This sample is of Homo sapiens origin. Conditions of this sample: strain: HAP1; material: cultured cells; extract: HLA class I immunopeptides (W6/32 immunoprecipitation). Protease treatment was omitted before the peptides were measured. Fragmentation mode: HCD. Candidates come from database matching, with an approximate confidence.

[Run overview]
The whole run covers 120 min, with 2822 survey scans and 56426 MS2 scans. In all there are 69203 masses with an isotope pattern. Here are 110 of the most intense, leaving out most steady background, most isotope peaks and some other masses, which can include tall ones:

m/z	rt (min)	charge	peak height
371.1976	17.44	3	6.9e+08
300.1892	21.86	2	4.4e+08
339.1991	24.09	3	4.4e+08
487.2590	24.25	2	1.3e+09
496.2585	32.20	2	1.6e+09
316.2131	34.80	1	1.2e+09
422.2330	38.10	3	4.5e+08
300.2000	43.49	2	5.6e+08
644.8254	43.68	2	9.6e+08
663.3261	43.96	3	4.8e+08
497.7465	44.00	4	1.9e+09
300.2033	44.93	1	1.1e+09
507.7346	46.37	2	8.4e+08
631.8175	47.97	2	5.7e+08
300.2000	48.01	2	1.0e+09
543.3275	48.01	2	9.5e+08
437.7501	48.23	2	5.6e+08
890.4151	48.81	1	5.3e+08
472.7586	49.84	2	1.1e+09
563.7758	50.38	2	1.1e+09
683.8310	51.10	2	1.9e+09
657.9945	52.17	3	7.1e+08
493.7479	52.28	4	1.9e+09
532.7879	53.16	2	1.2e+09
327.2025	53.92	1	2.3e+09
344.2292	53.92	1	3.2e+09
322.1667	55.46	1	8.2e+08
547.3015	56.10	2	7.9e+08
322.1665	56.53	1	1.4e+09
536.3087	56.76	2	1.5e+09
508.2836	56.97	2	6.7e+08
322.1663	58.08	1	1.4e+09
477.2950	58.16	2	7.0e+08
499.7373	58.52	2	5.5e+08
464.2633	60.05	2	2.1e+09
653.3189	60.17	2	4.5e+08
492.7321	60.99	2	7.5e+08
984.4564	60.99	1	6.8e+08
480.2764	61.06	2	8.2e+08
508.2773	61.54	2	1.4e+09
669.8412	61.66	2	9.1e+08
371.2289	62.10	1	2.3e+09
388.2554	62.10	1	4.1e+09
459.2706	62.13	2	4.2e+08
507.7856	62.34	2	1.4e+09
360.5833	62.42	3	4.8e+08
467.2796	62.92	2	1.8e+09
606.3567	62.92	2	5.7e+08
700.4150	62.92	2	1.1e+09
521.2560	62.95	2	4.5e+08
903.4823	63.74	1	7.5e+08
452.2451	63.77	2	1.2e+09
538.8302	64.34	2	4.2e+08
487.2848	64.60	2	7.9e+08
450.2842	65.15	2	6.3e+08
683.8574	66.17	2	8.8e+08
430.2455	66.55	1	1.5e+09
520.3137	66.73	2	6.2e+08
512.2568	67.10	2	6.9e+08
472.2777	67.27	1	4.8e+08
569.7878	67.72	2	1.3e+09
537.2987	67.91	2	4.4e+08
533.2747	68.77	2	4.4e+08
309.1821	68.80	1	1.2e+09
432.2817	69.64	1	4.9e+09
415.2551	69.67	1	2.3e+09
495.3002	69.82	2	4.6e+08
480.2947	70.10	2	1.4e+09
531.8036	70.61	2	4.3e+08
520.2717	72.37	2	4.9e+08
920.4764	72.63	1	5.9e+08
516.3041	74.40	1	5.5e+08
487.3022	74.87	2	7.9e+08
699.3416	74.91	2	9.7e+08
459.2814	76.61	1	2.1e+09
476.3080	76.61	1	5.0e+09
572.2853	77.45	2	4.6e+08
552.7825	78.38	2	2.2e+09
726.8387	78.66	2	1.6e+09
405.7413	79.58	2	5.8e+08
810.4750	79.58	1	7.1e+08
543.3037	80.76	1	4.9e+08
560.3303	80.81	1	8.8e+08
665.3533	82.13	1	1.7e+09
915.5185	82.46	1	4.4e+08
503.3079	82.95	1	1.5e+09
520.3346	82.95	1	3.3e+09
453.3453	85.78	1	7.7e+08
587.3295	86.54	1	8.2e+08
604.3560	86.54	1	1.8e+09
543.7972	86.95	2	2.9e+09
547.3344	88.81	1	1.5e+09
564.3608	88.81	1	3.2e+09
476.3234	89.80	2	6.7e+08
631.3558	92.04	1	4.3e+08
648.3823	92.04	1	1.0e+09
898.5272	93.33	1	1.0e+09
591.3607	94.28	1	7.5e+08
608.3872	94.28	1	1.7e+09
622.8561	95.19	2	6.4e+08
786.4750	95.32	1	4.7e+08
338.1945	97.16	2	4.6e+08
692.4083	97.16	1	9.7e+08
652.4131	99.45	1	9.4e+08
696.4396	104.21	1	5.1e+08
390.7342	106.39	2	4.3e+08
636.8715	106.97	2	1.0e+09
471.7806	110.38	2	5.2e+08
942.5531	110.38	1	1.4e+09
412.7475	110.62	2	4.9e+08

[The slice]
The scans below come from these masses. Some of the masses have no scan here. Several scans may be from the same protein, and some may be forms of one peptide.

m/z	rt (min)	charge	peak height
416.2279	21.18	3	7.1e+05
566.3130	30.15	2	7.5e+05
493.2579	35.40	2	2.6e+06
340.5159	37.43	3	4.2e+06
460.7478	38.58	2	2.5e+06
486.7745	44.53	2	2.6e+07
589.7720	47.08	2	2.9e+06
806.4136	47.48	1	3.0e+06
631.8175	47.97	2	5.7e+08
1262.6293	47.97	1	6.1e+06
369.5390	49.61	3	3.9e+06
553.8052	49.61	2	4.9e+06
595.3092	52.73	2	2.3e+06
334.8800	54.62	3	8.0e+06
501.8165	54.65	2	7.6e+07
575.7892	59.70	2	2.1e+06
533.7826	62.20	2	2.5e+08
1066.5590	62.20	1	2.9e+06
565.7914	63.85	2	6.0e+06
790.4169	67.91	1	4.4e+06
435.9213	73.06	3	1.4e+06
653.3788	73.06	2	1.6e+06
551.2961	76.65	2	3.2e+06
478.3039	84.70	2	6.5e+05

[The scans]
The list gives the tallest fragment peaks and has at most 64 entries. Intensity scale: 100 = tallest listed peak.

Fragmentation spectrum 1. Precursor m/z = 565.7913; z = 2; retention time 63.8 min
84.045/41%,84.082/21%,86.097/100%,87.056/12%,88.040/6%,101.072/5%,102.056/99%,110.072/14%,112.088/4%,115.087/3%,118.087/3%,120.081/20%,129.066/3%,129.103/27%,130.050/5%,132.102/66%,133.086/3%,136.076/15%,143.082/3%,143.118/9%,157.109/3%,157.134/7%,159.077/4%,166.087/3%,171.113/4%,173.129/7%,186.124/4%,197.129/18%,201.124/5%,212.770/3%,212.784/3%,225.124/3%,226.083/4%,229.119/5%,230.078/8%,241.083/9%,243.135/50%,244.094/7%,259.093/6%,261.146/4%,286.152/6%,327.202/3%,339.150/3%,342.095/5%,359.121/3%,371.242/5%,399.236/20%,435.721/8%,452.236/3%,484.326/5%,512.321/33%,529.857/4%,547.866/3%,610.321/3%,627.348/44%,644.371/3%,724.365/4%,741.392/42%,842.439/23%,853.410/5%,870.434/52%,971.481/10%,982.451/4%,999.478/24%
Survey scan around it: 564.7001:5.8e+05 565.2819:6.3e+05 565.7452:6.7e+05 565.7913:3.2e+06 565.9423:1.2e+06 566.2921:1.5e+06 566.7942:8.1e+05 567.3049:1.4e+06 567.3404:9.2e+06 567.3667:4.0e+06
Fragment ions: y1 (132.10), y2 (261.15), b2 (286.15), b3 (399.24), b4 (512.32), b5 (627.35), b6 (741.39), b7 (870.43), b7++ (435.72), b8 (999.48), y2-H2O (243.14), b5-NH3 (610.32), b6-NH3 (724.37), b7-NH3 (853.41), b8-NH3 (982.45), a3 (371.24), a4 (484.33), a7 (842.44), a8 (971.48), internal LD-CO (201.12), internal NE-H2O (226.08), internal LD (229.12), internal DN (230.08), internal EE-H2O (241.08), internal NE (244.09), internal EE (259.09), internal DNE (359.12), imm E-H2O (84.05), imm L/I (86.10), imm N (87.06), imm D (88.04), imm E (102.06), imm R-NH3 (112.09)
Putative peptide: RELLDNEEL
Probability: 99%
From: Serine/threonine-protein phosphatase 2A regulatory subunit B'' subunit gamma (PPP2R3C, Q969Q6)

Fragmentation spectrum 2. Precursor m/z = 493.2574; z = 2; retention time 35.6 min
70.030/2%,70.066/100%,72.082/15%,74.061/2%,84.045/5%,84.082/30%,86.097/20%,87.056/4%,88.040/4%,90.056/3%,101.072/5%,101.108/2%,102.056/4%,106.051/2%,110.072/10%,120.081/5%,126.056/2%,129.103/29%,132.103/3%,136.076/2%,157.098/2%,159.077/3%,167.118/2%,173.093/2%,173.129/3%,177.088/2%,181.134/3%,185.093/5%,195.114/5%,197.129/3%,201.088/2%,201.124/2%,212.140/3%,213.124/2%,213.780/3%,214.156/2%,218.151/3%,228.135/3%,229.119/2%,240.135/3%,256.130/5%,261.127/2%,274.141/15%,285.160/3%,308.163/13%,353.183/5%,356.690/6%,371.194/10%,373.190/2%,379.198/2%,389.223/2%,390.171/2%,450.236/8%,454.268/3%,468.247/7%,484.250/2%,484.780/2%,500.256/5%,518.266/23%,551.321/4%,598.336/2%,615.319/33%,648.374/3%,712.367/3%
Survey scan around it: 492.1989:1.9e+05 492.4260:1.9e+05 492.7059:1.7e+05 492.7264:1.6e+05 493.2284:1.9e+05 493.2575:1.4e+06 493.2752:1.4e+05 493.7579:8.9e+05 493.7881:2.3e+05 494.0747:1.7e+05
Fragment ions: y1 (90.06), y2 (177.09), y3 (274.14), y4 (371.19), y5 (468.25), b3 (389.22), b4 (518.27), b5 (615.32), b5++ (308.16), b6 (712.37), b6++ (356.69), y2-H2O (159.08), y3-H2O (256.13), y4-H2O (353.18), y5-H2O (450.24), b2-CH4SO (212.14), b4-CH4SO (454.27), b4-H2O (500.26), b5-CH4SO (551.32), b6-CH4SO (648.37), a1 (101.11), precursor-H2O++ (484.25), internal PS-CO (157.10), internal PP-CO (167.12), internal PS (185.09), internal PP (195.11), internal M[Oxidation]L (261.13), internal PPPS (379.20), internal M[Oxidation]LE (390.17), imm P (70.07), imm E-H2O (84.05), imm K-NH3 (84.08), imm L/I (86.10), imm E (102.06)
Putative peptide: KM[Oxidation]LEPPPSA
Probability: 99%
From: Kinesin-like protein KIF20A (KIF20A, O95235)

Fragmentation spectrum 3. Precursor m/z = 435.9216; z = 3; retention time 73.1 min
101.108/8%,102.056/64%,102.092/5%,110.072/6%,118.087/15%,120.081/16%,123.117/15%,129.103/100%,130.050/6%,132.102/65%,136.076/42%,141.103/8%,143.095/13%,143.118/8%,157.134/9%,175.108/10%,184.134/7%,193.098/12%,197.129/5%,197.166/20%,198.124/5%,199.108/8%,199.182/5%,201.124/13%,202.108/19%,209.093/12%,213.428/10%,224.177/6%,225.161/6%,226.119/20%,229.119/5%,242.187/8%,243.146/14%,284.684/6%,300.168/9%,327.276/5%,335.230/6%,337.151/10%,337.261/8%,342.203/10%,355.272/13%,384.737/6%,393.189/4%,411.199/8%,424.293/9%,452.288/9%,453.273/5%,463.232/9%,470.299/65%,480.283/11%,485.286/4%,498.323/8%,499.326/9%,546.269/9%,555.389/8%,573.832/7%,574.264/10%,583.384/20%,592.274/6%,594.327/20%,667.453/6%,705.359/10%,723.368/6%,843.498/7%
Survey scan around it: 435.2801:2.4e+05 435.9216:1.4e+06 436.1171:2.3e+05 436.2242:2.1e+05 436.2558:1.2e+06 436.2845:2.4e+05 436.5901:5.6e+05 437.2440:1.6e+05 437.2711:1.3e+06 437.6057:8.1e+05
Fragment ions: y1 (132.10), y4 (480.28), y5 (594.33), y6 (723.37), b2 (242.19), b3 (355.27), b4 (470.30), b5 (583.38), y6-H2O (705.36), b2-H2O (224.18), b2-NH3 (225.16), b3-H2O (337.26), b4-H2O (452.29), b4-NH3 (453.27), a1 (101.11), a3 (327.28), a5 (555.39), internal NKG (300.17), internal LLD (342.20), internal NKGY (463.23), imm E (102.06), imm Y (136.08)
Putative peptide: KLLDIENKGYL
Probability: 99%
From: Serine/threonine-protein phosphatase 2A regulatory subunit B'' subunit gamma (PPP2R3C, Q969Q6)

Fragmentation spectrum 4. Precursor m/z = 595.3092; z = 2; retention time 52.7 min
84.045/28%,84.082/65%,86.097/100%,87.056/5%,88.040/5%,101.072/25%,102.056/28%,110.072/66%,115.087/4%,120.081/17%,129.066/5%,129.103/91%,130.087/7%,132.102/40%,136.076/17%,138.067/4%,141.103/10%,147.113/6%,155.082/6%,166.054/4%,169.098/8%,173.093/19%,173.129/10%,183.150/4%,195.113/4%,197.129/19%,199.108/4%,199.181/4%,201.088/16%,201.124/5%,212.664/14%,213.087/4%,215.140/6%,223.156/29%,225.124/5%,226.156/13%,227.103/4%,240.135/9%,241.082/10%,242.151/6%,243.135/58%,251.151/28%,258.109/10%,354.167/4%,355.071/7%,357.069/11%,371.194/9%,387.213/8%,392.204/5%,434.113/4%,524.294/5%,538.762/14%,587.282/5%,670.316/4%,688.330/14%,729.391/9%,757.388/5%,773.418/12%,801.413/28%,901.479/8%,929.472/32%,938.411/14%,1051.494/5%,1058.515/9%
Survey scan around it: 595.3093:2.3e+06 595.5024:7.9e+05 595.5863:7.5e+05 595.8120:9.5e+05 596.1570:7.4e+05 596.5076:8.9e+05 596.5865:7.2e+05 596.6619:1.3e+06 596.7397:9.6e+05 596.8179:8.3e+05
Fragment ions: y1 (132.10), b2 (201.09), b5 (587.28), b6 (688.33), b7 (801.41), b8 (929.47), b9 (1058.52), y2-H2O (243.14), y3-H2O (371.19), b6-H2O (670.32), b7-H2O++ (392.20), a2 (173.09), a7 (773.42), a8 (901.48), imm E-H2O (84.05), imm L/I (86.10), imm Q (101.07), imm E (102.06)
Putative peptide: AETRETLQEL
Probability: 99%
From: RING-type E3 ubiquitin-protein ligase PPIL2 (PPIL2, Q13356)

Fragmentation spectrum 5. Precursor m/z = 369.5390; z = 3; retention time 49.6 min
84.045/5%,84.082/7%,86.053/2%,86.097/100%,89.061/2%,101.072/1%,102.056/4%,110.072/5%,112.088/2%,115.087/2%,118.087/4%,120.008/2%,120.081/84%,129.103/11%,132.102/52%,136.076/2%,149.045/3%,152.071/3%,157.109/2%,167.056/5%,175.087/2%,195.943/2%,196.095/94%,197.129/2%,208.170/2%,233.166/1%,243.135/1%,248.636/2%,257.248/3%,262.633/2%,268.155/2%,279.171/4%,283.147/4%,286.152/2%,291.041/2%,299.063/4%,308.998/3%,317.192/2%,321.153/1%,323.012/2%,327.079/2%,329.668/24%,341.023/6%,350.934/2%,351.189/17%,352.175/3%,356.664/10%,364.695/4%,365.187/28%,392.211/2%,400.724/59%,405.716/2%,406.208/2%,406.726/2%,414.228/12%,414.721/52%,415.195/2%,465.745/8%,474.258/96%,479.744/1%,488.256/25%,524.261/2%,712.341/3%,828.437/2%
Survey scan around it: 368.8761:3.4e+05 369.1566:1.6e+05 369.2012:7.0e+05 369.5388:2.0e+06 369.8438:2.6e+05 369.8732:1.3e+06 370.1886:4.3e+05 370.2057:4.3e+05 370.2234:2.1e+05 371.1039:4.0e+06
Fragment ions: y1 (132.10), y2 (279.17), b2 (286.15), b3 (415.20), b5++ (329.67), b6++ (365.19), b7 (828.44), b7++ (414.72), b8++ (488.26), b5-NH3++ (321.15), b6-NH3 (712.34), b7-H2O++ (405.72), b7-NH3++ (406.21), b8-NH3++ (479.74), imm E-H2O (84.05), imm L/I (86.10), imm E (102.06), imm R-NH3 (112.09), imm F (120.08)
Putative peptide: REESRAVFL
Probability: 99%
From: Serine/threonine-protein phosphatase 2A regulatory subunit B'' subunit gamma (PPP2R3C, Q969Q6)

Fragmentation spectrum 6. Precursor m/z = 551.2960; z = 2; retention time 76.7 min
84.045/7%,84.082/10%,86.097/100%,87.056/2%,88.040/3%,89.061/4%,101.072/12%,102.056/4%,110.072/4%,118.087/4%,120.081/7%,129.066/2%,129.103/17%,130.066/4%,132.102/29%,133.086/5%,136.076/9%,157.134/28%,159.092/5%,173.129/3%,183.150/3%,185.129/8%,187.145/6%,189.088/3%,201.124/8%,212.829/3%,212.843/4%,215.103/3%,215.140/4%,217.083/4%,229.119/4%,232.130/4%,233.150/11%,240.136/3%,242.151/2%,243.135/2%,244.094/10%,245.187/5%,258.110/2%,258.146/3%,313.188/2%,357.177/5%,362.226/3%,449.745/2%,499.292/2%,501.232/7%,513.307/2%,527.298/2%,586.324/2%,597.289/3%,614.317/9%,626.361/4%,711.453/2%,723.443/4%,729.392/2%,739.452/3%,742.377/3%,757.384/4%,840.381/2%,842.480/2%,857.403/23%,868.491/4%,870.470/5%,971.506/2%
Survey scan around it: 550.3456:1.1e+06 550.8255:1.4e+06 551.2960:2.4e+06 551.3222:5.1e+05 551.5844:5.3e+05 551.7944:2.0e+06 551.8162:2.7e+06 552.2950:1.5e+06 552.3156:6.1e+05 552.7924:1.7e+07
Fragment ions: y1 (132.10), y2 (245.19), b2 (258.15), b4 (501.23), b5 (614.32), b6 (742.38), b7 (857.40), b2-H2O (240.14), b5-NH3 (597.29), b7-NH3 (840.38), a5 (586.32), internal DL-CO (201.12), internal EI-CO (215.14), internal DL (229.12), internal IQ (242.15), internal EI (243.14), internal EN (244.09), internal NEI (357.18), imm E-H2O (84.05), imm K-NH3 (84.08), imm L/I (86.10), imm N (87.06), imm D (88.04), imm Q (101.07), imm E (102.06)
Putative peptide: KENEIQDLL
Probability: 99%
From: Nephrocystin-3 (NPHP3, Q7Z494)
Probable co-eluting peptide: RLQEVIETL, charge 2, m/z 550.82; its peaks: y2 (233.15), b4 (527.30), b5 (626.36), b6 (739.45), b7 (868.49)

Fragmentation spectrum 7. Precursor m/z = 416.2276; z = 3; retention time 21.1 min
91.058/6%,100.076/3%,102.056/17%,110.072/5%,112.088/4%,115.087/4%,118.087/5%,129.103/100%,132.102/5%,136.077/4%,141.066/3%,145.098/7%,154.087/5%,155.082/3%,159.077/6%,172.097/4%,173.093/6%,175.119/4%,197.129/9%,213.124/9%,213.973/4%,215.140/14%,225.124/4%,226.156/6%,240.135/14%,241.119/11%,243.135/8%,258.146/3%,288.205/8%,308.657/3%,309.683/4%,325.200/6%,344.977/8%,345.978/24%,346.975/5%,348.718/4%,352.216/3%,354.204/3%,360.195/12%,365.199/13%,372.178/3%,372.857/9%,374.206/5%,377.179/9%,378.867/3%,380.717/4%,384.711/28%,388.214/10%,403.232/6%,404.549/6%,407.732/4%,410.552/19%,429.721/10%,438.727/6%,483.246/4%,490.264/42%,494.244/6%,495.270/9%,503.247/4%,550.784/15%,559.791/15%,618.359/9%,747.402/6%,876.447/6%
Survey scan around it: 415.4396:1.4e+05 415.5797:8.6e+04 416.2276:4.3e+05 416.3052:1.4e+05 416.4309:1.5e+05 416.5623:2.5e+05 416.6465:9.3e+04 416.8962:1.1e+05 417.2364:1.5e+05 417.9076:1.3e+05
Fragment ions: y1 (132.10), y2 (288.21), y3 (403.23), y4 (490.26), y5 (618.36), y5++ (309.68), y6 (747.40), y6++ (374.21), y7 (876.45), y7++ (438.73), y8++ (495.27), y9++ (559.79), b2 (258.15), y6-H2O++ (365.20), y7-H2O++ (429.72), y9-H2O++ (550.78), b2-H2O (240.14), b2-NH3 (241.12), b3-NH3 (354.20), b4-NH3 (483.25), precursor-NH3+++ (410.55), internal ELE (372.18), imm E (102.06), imm R-NH3 (112.09)
Putative peptide: KELEEKSDRL
Probability: 99%
From: Zinc transporter ZIP3 (SLC39A3, Q9BRY0)

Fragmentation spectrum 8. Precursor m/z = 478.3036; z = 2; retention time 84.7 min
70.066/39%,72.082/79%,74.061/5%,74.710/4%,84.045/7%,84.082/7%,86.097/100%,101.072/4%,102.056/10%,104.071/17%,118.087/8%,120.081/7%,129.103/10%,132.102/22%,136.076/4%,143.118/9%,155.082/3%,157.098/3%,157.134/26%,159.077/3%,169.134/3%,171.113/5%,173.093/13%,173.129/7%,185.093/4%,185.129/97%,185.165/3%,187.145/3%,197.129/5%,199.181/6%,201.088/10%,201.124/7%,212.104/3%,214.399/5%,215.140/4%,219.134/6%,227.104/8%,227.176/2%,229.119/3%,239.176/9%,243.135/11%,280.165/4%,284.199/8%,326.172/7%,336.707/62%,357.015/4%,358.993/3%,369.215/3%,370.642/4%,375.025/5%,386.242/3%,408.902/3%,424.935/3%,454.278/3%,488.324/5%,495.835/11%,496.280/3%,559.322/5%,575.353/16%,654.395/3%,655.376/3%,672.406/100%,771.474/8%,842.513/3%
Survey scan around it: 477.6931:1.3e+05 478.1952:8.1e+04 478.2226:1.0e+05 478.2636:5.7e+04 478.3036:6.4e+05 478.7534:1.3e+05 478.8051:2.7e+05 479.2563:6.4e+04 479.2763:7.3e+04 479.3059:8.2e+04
Fragment ions: y1 (132.10), y2 (219.13), y4 (488.32), y5 (575.35), y6 (672.41), y6++ (336.71), y7 (771.47), y7++ (386.24), y8 (842.51), b2 (185.13), b3 (284.20), y2-H2O (201.12), y6-H2O (654.40), y6-NH3 (655.38), a2 (157.13), internal AV-CO (143.12), internal PS-CO (157.10), internal VP-CO (169.13), internal AV (171.11), internal PS (185.09), internal VP (197.13), internal PSIR (454.28), imm P (70.07), imm V (72.08), imm L/I (86.10)
Putative peptide: LAVPSIRSL
Probability: 98%
From: Tetratricopeptide repeat protein 28 (TTC28, Q96AY4)

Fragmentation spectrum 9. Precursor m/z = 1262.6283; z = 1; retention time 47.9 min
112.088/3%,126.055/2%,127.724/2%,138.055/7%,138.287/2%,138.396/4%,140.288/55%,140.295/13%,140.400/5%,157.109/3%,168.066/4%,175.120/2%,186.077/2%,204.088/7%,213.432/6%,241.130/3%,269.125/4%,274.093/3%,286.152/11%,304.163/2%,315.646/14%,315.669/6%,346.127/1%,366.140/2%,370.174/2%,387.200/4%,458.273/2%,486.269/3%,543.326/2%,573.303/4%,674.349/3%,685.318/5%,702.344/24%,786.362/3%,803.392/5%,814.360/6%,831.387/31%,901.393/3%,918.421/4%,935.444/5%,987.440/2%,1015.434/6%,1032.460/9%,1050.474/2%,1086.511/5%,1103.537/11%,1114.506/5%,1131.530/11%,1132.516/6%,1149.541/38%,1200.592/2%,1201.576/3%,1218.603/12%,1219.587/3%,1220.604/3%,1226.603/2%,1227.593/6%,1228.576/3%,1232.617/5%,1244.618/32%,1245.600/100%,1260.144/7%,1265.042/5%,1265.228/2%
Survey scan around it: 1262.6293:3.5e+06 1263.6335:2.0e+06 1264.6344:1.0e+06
Fragment ions: b2 (286.15), b3 (387.20), b4 (486.27), b5 (573.30), b6 (702.34), b7 (831.39), b8 (918.42), b9 (1032.46), b10 (1131.53), b6-NH3 (685.32), b7-NH3 (814.36), b8-NH3 (901.39), b9-NH3 (1015.43), b10-NH3 (1114.51), a4 (458.27), a6 (674.35), a7 (803.39), a10 (1103.54), precursor-H2O (1244.62), precursor-NH3 (1245.60), internal SEE (346.13), imm R-NH3 (112.09)
Putative peptide: RETVSEESNVL
Probability: 99%
From: Elongation factor 2 (EEF2, P13639)

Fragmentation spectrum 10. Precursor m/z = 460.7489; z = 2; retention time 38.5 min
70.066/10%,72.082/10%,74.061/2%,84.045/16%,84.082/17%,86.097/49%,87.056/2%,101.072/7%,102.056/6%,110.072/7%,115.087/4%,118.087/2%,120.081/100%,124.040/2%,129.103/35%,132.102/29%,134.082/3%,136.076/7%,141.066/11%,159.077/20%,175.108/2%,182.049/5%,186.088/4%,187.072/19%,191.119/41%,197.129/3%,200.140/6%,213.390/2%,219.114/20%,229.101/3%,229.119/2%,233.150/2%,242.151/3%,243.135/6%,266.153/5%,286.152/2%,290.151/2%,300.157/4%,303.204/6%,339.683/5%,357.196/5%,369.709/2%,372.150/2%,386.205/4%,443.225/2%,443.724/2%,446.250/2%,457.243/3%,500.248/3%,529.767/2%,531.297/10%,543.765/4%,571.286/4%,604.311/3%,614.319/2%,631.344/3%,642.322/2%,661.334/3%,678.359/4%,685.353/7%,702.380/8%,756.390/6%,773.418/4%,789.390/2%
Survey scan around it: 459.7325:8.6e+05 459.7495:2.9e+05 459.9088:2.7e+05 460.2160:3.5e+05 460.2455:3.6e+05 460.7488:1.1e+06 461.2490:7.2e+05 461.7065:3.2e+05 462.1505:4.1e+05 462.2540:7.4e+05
Fragment ions: y1 (132.10), y6 (631.34), y7 (702.38), y8 (773.42), b2 (219.11), b3 (290.15), b6 (604.31), b7 (661.33), b8 (789.39), y2-H2O (242.15), y2-NH3 (243.14), y3-NH3 (300.16), y6-NH3 (614.32), y7-NH3 (685.35), y8-NH3 (756.39), a2 (191.12), internal GE-CO (159.08), internal GQ (186.09), internal GE (187.07), internal AK (200.14), internal GEGQ (372.15), internal AKGE (386.21), imm E-H2O (84.05), imm K-NH3 (84.08), imm L/I (86.10), imm Q (101.07), imm E (102.06), imm F (120.08)
Putative peptide: FAAKGEGQL
Probability: 99%
From: Elongation factor 2 (EEF2, P13639)

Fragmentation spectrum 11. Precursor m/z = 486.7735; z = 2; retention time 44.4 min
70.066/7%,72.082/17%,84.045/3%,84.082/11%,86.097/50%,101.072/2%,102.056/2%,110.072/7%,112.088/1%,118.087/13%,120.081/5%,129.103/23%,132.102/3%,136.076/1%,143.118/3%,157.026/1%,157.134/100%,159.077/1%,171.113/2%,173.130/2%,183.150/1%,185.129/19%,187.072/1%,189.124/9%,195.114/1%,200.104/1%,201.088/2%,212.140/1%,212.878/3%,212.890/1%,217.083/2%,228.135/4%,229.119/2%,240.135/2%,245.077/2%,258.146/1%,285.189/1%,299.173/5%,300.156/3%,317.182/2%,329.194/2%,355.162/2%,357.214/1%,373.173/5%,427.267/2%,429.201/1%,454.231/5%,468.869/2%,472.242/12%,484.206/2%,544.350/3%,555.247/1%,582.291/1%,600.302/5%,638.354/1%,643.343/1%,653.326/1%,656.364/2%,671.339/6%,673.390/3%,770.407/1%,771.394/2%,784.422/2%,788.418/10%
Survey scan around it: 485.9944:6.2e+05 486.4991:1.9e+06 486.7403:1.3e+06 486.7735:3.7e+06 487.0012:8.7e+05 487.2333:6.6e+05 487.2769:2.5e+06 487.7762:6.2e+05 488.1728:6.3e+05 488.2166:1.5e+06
Fragment ions: y1 (118.09), y2 (189.12), y3 (317.18), y5 (544.35), y6 (673.39), y7 (788.42), b2 (185.13), b3 (300.16), b4 (429.20), b6 (656.36), b7 (784.42), y2-H2O (171.11), y3-H2O (299.17), y7-H2O (770.41), y7-NH3 (771.39), b6-H2O (638.35), a2 (157.13), internal QA (200.10), internal DE-CO (217.08), internal VQ (228.14), internal ID (229.12), internal EK-H2O (240.14), internal DE (245.08), internal EK (258.15), internal DEK-H2O (355.16), internal EKV (357.21), internal DEK (373.17), internal KVQA (427.27), internal DEKV (472.24), imm V (72.08), imm E-H2O (84.05), imm K-NH3 (84.08), imm L/I (86.10), imm Q (101.07), imm E (102.06)
Putative peptide: AIDEKVQAV
Probability: 99%
From: Tetratricopeptide repeat protein 28 (TTC28, Q96AY4)

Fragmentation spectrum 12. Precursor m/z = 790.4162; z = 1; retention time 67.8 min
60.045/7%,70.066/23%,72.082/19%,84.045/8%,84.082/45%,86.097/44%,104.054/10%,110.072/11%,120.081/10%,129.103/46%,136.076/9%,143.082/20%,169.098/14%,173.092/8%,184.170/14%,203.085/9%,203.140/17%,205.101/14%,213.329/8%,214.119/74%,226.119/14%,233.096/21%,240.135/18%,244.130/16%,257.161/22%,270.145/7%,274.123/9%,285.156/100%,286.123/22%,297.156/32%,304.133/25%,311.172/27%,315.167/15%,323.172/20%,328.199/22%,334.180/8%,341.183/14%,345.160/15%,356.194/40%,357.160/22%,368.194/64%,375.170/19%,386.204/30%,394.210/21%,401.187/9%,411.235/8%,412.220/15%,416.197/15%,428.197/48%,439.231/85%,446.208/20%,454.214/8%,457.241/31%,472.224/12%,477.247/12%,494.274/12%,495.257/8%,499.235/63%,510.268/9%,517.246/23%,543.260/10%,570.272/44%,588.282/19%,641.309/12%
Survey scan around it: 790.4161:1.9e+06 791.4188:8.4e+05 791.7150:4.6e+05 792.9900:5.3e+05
Fragment ions: y2 (203.14), y3 (334.18), b2 (143.08), b3 (214.12), b4 (285.16), b5 (356.19), b6 (457.24), b7 (588.28), b6-H2O (439.23), b7-H2O (570.27), b8-H2O (641.31), a4 (257.16), a5 (328.20), internal AAT-H2O (226.12), internal AAT (244.13), internal ATM-H2O (286.12), internal ATM (304.13), internal AAAT (315.17), internal AATM (375.17), imm L/I (86.10), imm M (104.05)
Putative peptide: AAAAATMAL
Probability: 75%
Not ruled out: AAAATMALA (confidence 25%)
The fragments do not clearly separate these candidates.
From: Inner centromere protein (INCENP, Q9NQS7), if the peptide is right

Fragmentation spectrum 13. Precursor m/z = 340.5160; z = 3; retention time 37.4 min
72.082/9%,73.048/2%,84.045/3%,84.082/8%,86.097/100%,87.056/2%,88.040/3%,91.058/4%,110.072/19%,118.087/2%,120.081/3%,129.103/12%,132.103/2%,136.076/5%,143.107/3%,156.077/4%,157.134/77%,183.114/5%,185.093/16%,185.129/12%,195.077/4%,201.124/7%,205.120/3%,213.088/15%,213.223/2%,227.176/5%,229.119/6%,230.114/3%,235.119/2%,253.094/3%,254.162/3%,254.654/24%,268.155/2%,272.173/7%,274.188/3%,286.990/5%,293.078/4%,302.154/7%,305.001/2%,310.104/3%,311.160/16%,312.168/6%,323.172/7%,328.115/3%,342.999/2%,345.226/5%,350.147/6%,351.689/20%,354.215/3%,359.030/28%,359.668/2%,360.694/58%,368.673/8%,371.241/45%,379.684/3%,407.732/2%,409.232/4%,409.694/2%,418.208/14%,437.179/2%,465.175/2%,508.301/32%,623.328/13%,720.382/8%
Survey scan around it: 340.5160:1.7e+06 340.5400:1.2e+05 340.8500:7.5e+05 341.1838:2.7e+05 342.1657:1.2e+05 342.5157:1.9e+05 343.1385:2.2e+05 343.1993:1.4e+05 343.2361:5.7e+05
Fragment ions: y1 (118.09), y2 (274.19), y3 (371.24), y4 (508.30), y4++ (254.65), y5 (623.33), y5++ (312.17), y6 (720.38), y6++ (360.69), y7++ (418.21), b2 (185.13), y3-NH3 (354.22), y6-H2O++ (351.69), y7-NH3++ (409.69), a2 (157.13), internal DP-CO (185.09), internal LD-CO (201.12), internal DP (213.09), internal LD (229.12), internal HP (235.12), internal DH (253.09), internal PR (254.16), internal DPD (328.12), internal PDH (350.15), internal DPDH (465.18), imm V (72.08), imm L/I (86.10), imm D (88.04), imm H (110.07)
Putative peptide: ALDPDHPRV
Probability: 99%
From: Nephrocystin-3 (NPHP3, Q7Z494)

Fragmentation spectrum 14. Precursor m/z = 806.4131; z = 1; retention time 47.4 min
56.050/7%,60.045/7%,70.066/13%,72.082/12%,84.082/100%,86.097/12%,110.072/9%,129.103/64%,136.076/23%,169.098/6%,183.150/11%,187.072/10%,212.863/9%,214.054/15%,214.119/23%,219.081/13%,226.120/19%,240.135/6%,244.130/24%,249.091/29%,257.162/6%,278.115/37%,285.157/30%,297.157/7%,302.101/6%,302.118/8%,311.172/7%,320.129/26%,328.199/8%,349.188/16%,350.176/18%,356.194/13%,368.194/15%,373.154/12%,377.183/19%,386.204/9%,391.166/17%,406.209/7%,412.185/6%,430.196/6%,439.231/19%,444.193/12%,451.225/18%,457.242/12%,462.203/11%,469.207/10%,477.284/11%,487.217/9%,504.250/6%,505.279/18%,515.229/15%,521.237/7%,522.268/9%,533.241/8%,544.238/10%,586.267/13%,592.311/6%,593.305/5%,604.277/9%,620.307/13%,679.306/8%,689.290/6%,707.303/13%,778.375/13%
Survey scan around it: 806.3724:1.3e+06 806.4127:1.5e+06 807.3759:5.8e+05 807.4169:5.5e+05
Fragment ions: y3 (350.18), y4 (451.23), b3 (214.12), b4 (285.16), b5 (356.19), b6 (457.24), b7 (604.28), y5-H2O (504.25), b6-H2O (439.23), b7-H2O (586.27), a4 (257.16), a5 (328.20), internal AAT-H2O (226.12), internal AAT (244.13), internal ATM[Oxidation]-H2O (302.12), internal ATM[Oxidation] (320.13), internal AATM[Oxidation] (391.17), imm L/I (86.10)
Putative peptide: AAAAATM[Oxidation]AL
Probability: 80%
Not ruled out: AAAATM[Oxidation]ALA (confidence 20%)
The fragments do not clearly separate these candidates.
From: Inner centromere protein (INCENP, Q9NQS7), if the peptide is right

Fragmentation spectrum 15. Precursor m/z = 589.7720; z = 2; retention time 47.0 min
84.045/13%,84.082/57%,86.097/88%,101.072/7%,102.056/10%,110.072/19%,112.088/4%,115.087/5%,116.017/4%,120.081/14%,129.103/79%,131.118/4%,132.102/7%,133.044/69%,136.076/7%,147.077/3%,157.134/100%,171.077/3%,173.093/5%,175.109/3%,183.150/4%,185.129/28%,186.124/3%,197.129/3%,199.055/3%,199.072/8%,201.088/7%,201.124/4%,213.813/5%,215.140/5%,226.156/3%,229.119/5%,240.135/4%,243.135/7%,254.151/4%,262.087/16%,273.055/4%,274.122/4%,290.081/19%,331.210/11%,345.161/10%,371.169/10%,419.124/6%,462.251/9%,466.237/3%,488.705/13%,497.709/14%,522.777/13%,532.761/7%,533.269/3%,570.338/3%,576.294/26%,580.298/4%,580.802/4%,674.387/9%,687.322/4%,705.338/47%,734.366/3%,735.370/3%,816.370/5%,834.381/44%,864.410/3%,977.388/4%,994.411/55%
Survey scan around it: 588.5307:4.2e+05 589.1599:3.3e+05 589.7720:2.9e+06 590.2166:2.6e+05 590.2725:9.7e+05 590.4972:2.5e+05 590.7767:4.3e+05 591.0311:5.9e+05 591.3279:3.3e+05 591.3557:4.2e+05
Fragment ions: y2 (175.11), y3 (331.21), y4 (462.25), y5 (576.29), y6 (705.34), y7 (834.38), b4 (345.16), y6-H2O (687.32), y7-H2O (816.37), a2 (101.07), imm E-H2O (84.05), imm L/I (86.10), imm E (102.06), imm R-NH3 (112.09)
Putative peptide: GALCEENMRGV
Probability: 90%
From: Elongation factor 2 (EEF2, P13639)

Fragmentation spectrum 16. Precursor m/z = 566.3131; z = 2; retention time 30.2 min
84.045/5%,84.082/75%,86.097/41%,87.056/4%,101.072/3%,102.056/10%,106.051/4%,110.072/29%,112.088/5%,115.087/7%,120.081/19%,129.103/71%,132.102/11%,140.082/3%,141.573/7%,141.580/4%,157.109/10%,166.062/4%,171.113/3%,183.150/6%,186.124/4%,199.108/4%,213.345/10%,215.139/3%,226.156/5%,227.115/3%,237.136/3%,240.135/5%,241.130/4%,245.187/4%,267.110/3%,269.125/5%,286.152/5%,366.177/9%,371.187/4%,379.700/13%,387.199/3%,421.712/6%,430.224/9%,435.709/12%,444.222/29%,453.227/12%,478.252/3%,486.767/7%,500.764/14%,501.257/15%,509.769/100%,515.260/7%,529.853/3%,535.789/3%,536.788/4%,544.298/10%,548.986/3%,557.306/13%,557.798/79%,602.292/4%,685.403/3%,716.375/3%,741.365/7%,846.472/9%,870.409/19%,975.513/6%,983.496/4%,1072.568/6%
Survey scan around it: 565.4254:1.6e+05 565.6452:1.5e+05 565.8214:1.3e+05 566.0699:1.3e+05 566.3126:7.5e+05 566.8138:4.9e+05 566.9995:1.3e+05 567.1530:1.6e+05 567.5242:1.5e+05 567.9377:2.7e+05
Fragment ions: y1 (132.10), y2 (245.19), y7 (846.47), y8 (975.51), b2 (286.15), b3 (387.20), b4 (515.26), b5 (602.29), b6++ (379.70), b7++ (444.22), b8++ (500.76), b2-NH3 (269.13), b6-NH3 (741.37), b6-NH3++ (371.19), b7-NH3 (870.41), b7-NH3++ (435.71), b8-NH3 (983.50), precursor-H2O++ (557.31), precursor-NH3++ (557.80), imm E-H2O (84.05), imm L/I (86.10), imm Q (101.07), imm E (102.06), imm R-NH3 (112.09)
Putative peptide: RETQSREIL
Probability: 99%
From: Nuclear factor of activated T-cells 5 (NFAT5, O94916)

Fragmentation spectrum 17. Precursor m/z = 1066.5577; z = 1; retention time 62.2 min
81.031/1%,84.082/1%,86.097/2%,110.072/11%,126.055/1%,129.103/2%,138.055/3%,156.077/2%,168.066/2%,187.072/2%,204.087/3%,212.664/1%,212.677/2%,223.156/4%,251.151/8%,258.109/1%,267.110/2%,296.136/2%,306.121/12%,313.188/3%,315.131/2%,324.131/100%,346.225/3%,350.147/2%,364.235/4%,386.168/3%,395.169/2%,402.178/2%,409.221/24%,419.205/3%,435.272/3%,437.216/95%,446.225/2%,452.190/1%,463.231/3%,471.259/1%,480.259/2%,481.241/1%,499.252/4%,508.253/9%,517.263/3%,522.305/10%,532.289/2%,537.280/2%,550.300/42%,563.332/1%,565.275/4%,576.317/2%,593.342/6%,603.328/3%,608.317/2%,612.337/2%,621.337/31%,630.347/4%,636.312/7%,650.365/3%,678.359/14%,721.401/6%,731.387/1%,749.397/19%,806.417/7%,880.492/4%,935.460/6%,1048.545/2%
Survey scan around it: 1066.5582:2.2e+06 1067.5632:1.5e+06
Fragment ions: y5 (446.23), y6 (517.26), y7 (630.35), y9 (880.49), b2 (187.07), b3 (324.13), b4 (437.22), b5 (550.30), b6 (621.34), b7 (678.36), b8 (749.40), b9 (806.42), b10 (935.46), y6-H2O (499.25), y7-H2O (612.34), b5-H2O (532.29), b6-H2O (603.33), b8-H2O (731.39), a3 (296.14), a4 (409.22), a5 (522.31), a6 (593.34), a7 (650.37), a8 (721.40), precursor-H2O (1048.55), internal HI-CO (223.16), internal HI (251.15), internal AGE (258.11), internal EH (267.11), internal IAGA (313.19), internal GAGE (315.13), internal HII (364.24), internal HIIA (435.27), imm L/I (86.10), imm H (110.07)
Putative peptide: GEHIIAGAGEL
Probability: 99%
From: Elongation factor 2 (EEF2, P13639)

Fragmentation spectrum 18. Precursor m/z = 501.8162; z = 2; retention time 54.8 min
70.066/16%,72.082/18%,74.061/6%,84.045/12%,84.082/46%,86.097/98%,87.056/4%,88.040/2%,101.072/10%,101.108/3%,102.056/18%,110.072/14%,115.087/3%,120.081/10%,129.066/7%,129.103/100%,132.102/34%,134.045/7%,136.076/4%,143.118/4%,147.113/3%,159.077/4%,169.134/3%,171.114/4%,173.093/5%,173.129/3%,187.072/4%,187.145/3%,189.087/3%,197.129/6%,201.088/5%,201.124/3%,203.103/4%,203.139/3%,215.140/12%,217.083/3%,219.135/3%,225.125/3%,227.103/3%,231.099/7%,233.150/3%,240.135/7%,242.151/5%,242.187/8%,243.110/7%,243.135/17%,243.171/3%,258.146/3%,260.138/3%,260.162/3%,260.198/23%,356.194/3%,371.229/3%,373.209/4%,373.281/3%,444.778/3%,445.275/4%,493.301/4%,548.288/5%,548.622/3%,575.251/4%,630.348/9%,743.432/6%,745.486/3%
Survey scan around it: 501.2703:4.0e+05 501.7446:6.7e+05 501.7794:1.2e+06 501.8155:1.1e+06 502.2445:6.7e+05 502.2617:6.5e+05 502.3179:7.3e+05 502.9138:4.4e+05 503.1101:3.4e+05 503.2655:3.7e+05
Fragment ions: y1 (132.10), y2 (260.20), y3 (373.28), y7 (745.49), b2 (258.15), b6 (630.35), b7 (743.43), y2-H2O (242.19), y2-NH3 (243.17), b2-H2O (240.14), a1 (101.11), precursor-NH3++ (493.30), internal STAI (373.21), imm T (74.06), imm E-H2O (84.05), imm K-NH3 (84.08), imm L/I (86.10), imm E (102.06)
Putative peptide: KESTAIIKL
Probability: 99%
From: Ras-related GTP-binding protein D (RRAGD, Q9NQL2)

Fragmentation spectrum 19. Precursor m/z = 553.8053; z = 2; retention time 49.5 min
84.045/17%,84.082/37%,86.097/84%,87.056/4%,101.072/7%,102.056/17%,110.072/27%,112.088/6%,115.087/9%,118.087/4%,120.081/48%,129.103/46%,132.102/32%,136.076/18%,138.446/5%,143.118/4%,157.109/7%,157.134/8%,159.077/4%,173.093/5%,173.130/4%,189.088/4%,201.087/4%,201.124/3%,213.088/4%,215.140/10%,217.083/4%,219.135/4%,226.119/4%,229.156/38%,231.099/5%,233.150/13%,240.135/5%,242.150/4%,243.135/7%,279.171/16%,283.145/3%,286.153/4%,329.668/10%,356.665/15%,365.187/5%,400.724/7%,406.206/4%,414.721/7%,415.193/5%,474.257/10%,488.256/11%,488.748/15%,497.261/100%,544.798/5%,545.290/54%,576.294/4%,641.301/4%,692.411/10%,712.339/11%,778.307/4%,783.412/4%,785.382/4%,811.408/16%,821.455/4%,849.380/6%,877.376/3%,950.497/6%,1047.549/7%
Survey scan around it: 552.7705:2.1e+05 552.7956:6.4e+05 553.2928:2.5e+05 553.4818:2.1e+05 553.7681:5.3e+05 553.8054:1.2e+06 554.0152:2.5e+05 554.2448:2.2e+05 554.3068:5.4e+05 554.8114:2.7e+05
Same neutral mass as scan 5, at another charge and at about the same time. The peaks in common include scan 5's b2, b3, b5++, b6++, b7++, b8++, y1 and y2.
Fragment ions: y1 (132.10), y2 (279.17), y6 (692.41), y7 (821.46), y8 (950.50), b2 (286.15), b3 (415.19), b5++ (329.67), b6++ (365.19), b7++ (414.72), b8++ (488.26), b5-NH3 (641.30), b6-NH3 (712.34), b7-NH3 (811.41), b7-NH3++ (406.21), precursor-H2O++ (544.80), precursor-NH3++ (545.29), imm E-H2O (84.05), imm L/I (86.10), imm E (102.06), imm R-NH3 (112.09), imm F (120.08)
Putative peptide: REESRAVFL
Probability: 99%
From: Serine/threonine-protein phosphatase 2A regulatory subunit B'' subunit gamma (PPP2R3C, Q969Q6)

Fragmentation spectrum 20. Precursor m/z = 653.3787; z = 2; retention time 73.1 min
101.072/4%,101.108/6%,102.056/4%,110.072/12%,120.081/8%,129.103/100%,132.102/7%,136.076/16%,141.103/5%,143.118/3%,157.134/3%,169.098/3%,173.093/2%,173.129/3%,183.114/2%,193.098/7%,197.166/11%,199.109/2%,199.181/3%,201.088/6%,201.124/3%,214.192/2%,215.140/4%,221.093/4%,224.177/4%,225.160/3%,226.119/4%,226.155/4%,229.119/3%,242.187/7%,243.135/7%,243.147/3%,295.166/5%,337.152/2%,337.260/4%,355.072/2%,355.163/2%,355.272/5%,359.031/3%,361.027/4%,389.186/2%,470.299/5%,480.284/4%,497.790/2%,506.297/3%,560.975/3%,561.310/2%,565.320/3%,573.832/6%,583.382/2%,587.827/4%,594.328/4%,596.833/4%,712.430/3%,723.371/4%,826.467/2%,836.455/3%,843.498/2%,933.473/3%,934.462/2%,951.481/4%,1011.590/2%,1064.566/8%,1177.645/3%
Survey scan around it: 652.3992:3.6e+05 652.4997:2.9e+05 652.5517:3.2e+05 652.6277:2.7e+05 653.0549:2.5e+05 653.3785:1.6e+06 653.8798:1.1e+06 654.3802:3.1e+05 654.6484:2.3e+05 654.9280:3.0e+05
The same neutral mass as scan 3, at another charge and at about the same time. The peaks in common include that scan's b2, b3, b4, b5, y1, y4, y5 and y6.
Fragment ions: y1 (132.10), y2 (295.17), y4 (480.28), y5 (594.33), y6 (723.37), y7 (836.46), y8 (951.48), y9 (1064.57), y10 (1177.65), b2 (242.19), b3 (355.27), b4 (470.30), b5 (583.38), b6 (712.43), b7 (826.47), b9 (1011.59), b9++ (506.30), b10++ (587.83), y8-H2O (933.47), y8-NH3 (934.46), b2-H2O (224.18), b2-NH3 (225.16), b3-H2O (337.26), a1 (101.11), a2 (214.19), imm E (102.06), imm Y (136.08)
Putative peptide: KLLDIENKGYL
Probability: 99%
From: Serine/threonine-protein phosphatase 2A regulatory subunit B'' subunit gamma (PPP2R3C, Q969Q6)

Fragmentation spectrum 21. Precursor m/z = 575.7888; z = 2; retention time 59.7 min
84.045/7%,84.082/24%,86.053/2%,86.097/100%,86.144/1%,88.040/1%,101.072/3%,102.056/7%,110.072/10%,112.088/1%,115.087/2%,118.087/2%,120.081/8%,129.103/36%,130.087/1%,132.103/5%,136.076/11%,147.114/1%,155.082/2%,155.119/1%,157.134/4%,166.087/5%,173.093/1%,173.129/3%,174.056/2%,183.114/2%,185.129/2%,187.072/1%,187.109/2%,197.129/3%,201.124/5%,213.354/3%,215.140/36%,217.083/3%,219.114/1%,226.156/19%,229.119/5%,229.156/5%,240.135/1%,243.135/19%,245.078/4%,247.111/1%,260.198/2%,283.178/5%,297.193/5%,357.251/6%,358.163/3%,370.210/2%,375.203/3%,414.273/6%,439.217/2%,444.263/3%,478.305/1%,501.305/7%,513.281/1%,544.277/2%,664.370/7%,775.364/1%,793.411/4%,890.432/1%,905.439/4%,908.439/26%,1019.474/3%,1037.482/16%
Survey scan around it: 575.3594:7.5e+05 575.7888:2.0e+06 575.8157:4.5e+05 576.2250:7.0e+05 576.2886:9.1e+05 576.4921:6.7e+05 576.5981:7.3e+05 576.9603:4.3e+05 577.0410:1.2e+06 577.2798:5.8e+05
Fragment ions: y1 (132.10), y2 (260.20), y3 (357.25), y4 (414.27), y5 (501.31), y6 (664.37), y7 (793.41), y8 (908.44), y9 (1037.48), b2 (243.14), b3 (358.16), b9 (1019.47), y8-H2O (890.43), a2 (215.14), internal GP (155.08), internal ED-CO (217.08), internal PK (226.16), internal ED (245.08), internal GPK (283.18), internal SGPK (370.21), imm E-H2O (84.05), imm K-NH3 (84.08), imm L/I (86.10), imm D (88.04), imm E (102.06), imm Y (136.08)
Putative peptide: IEDEYSGPKL
Probability: 99%
From: Serine/threonine-protein phosphatase 5 (PPP5C, P53041)

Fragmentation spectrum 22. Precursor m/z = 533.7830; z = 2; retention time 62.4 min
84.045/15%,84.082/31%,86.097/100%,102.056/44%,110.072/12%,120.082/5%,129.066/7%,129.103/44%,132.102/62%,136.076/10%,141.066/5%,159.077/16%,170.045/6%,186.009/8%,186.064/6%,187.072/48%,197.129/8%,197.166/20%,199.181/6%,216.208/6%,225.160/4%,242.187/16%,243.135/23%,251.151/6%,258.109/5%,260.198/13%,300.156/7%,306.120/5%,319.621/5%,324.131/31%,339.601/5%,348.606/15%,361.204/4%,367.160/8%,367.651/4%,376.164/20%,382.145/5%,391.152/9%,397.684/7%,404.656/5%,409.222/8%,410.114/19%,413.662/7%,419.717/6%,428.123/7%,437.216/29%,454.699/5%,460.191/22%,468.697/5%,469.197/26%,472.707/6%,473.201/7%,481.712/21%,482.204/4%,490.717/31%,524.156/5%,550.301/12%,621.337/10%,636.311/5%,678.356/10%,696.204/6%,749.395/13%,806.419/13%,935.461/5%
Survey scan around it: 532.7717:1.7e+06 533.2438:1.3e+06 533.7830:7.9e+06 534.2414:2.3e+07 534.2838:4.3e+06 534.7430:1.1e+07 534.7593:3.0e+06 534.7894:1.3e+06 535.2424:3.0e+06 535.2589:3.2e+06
Same neutral mass as scan 17, in a different charge state and at about the same time. Recurring here: that scan's b3, b4, b5, b6, b7, b8, b9 and b10.
Fragment ions: y1 (132.10), b2 (187.07), b3 (324.13), b4 (437.22), b5 (550.30), b6 (621.34), b7 (678.36), b8 (749.40), b9 (806.42), b10 (935.46), y2-H2O (243.14), y3-H2O (300.16), b3-H2O (306.12), a2 (159.08), a4 (409.22), internal AG (129.07), internal HI (251.15), internal AGE (258.11), imm E-H2O (84.05), imm L/I (86.10), imm E (102.06), imm H (110.07)
Putative peptide: GEHIIAGAGEL
Probability: 99%
From: Elongation factor 2 (EEF2, P13639)

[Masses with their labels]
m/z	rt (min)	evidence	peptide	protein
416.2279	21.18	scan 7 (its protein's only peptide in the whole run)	KELEEKSDRL	SLC39A3 (rests on one peptide)
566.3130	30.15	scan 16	RETQSREIL	NFAT5
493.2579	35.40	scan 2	KM[Oxidation]LEPPPSA	KIF20A
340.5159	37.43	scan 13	ALDPDHPRV	NPHP3
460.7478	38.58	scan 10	FAAKGEGQL	EEF2
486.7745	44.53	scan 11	AIDEKVQAV	TTC28
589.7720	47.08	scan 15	GALCEENMRGV	EEF2
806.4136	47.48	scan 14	AAAAATM[Oxidation]AL (uncertain)	INCENP, if the peptide is right
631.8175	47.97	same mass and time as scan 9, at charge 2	RETVSEESNVL	EEF2
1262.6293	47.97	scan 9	RETVSEESNVL	EEF2
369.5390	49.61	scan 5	REESRAVFL	PPP2R3C
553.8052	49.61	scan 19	REESRAVFL	PPP2R3C
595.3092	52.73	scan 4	AETRETLQEL	PPIL2
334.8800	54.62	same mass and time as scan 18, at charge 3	KESTAIIKL	RRAGD
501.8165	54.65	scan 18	KESTAIIKL	RRAGD
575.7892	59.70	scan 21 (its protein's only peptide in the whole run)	IEDEYSGPKL	PPP5C (rests on one peptide)
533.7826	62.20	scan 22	GEHIIAGAGEL	EEF2
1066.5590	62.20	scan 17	GEHIIAGAGEL	EEF2
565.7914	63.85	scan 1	RELLDNEEL	PPP2R3C
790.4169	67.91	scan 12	AAAAATMAL (uncertain)	INCENP, if the peptide is right
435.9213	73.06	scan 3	KLLDIENKGYL	PPP2R3C
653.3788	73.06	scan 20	KLLDIENKGYL	PPP2R3C
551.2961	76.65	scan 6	KENEIQDLL	NPHP3
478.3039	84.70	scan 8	LAVPSIRSL	TTC28

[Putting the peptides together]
- Scans 1, 3, 5, 19 and 20: 3 peptides of Serine/threonine-protein phosphatase 2A regulatory subunit B'' subunit gamma (PPP2R3C, Q969Q6). These scans cover residues 75-83, 88-96 and 351-361 of its 453 residues.
- Scans 6 and 13: 2 peptides of Nephrocystin-3 (NPHP3, Q7Z494). These scans cover residues 179-187 and 976-984 of its 1330 residues.
- Scans 8 and 11: 2 peptides of Tetratricopeptide repeat protein 28 (TTC28, Q96AY4). These scans cover residues 1453-1461 and 2349-2357 of its 2481 residues.
- Scans 9, 10, 15, 17 and 22: 4 peptides of Elongation factor 2 (EEF2, P13639). These scans cover residues 236-244, 542-552, 580-590 and 690-700 of its 858 residues.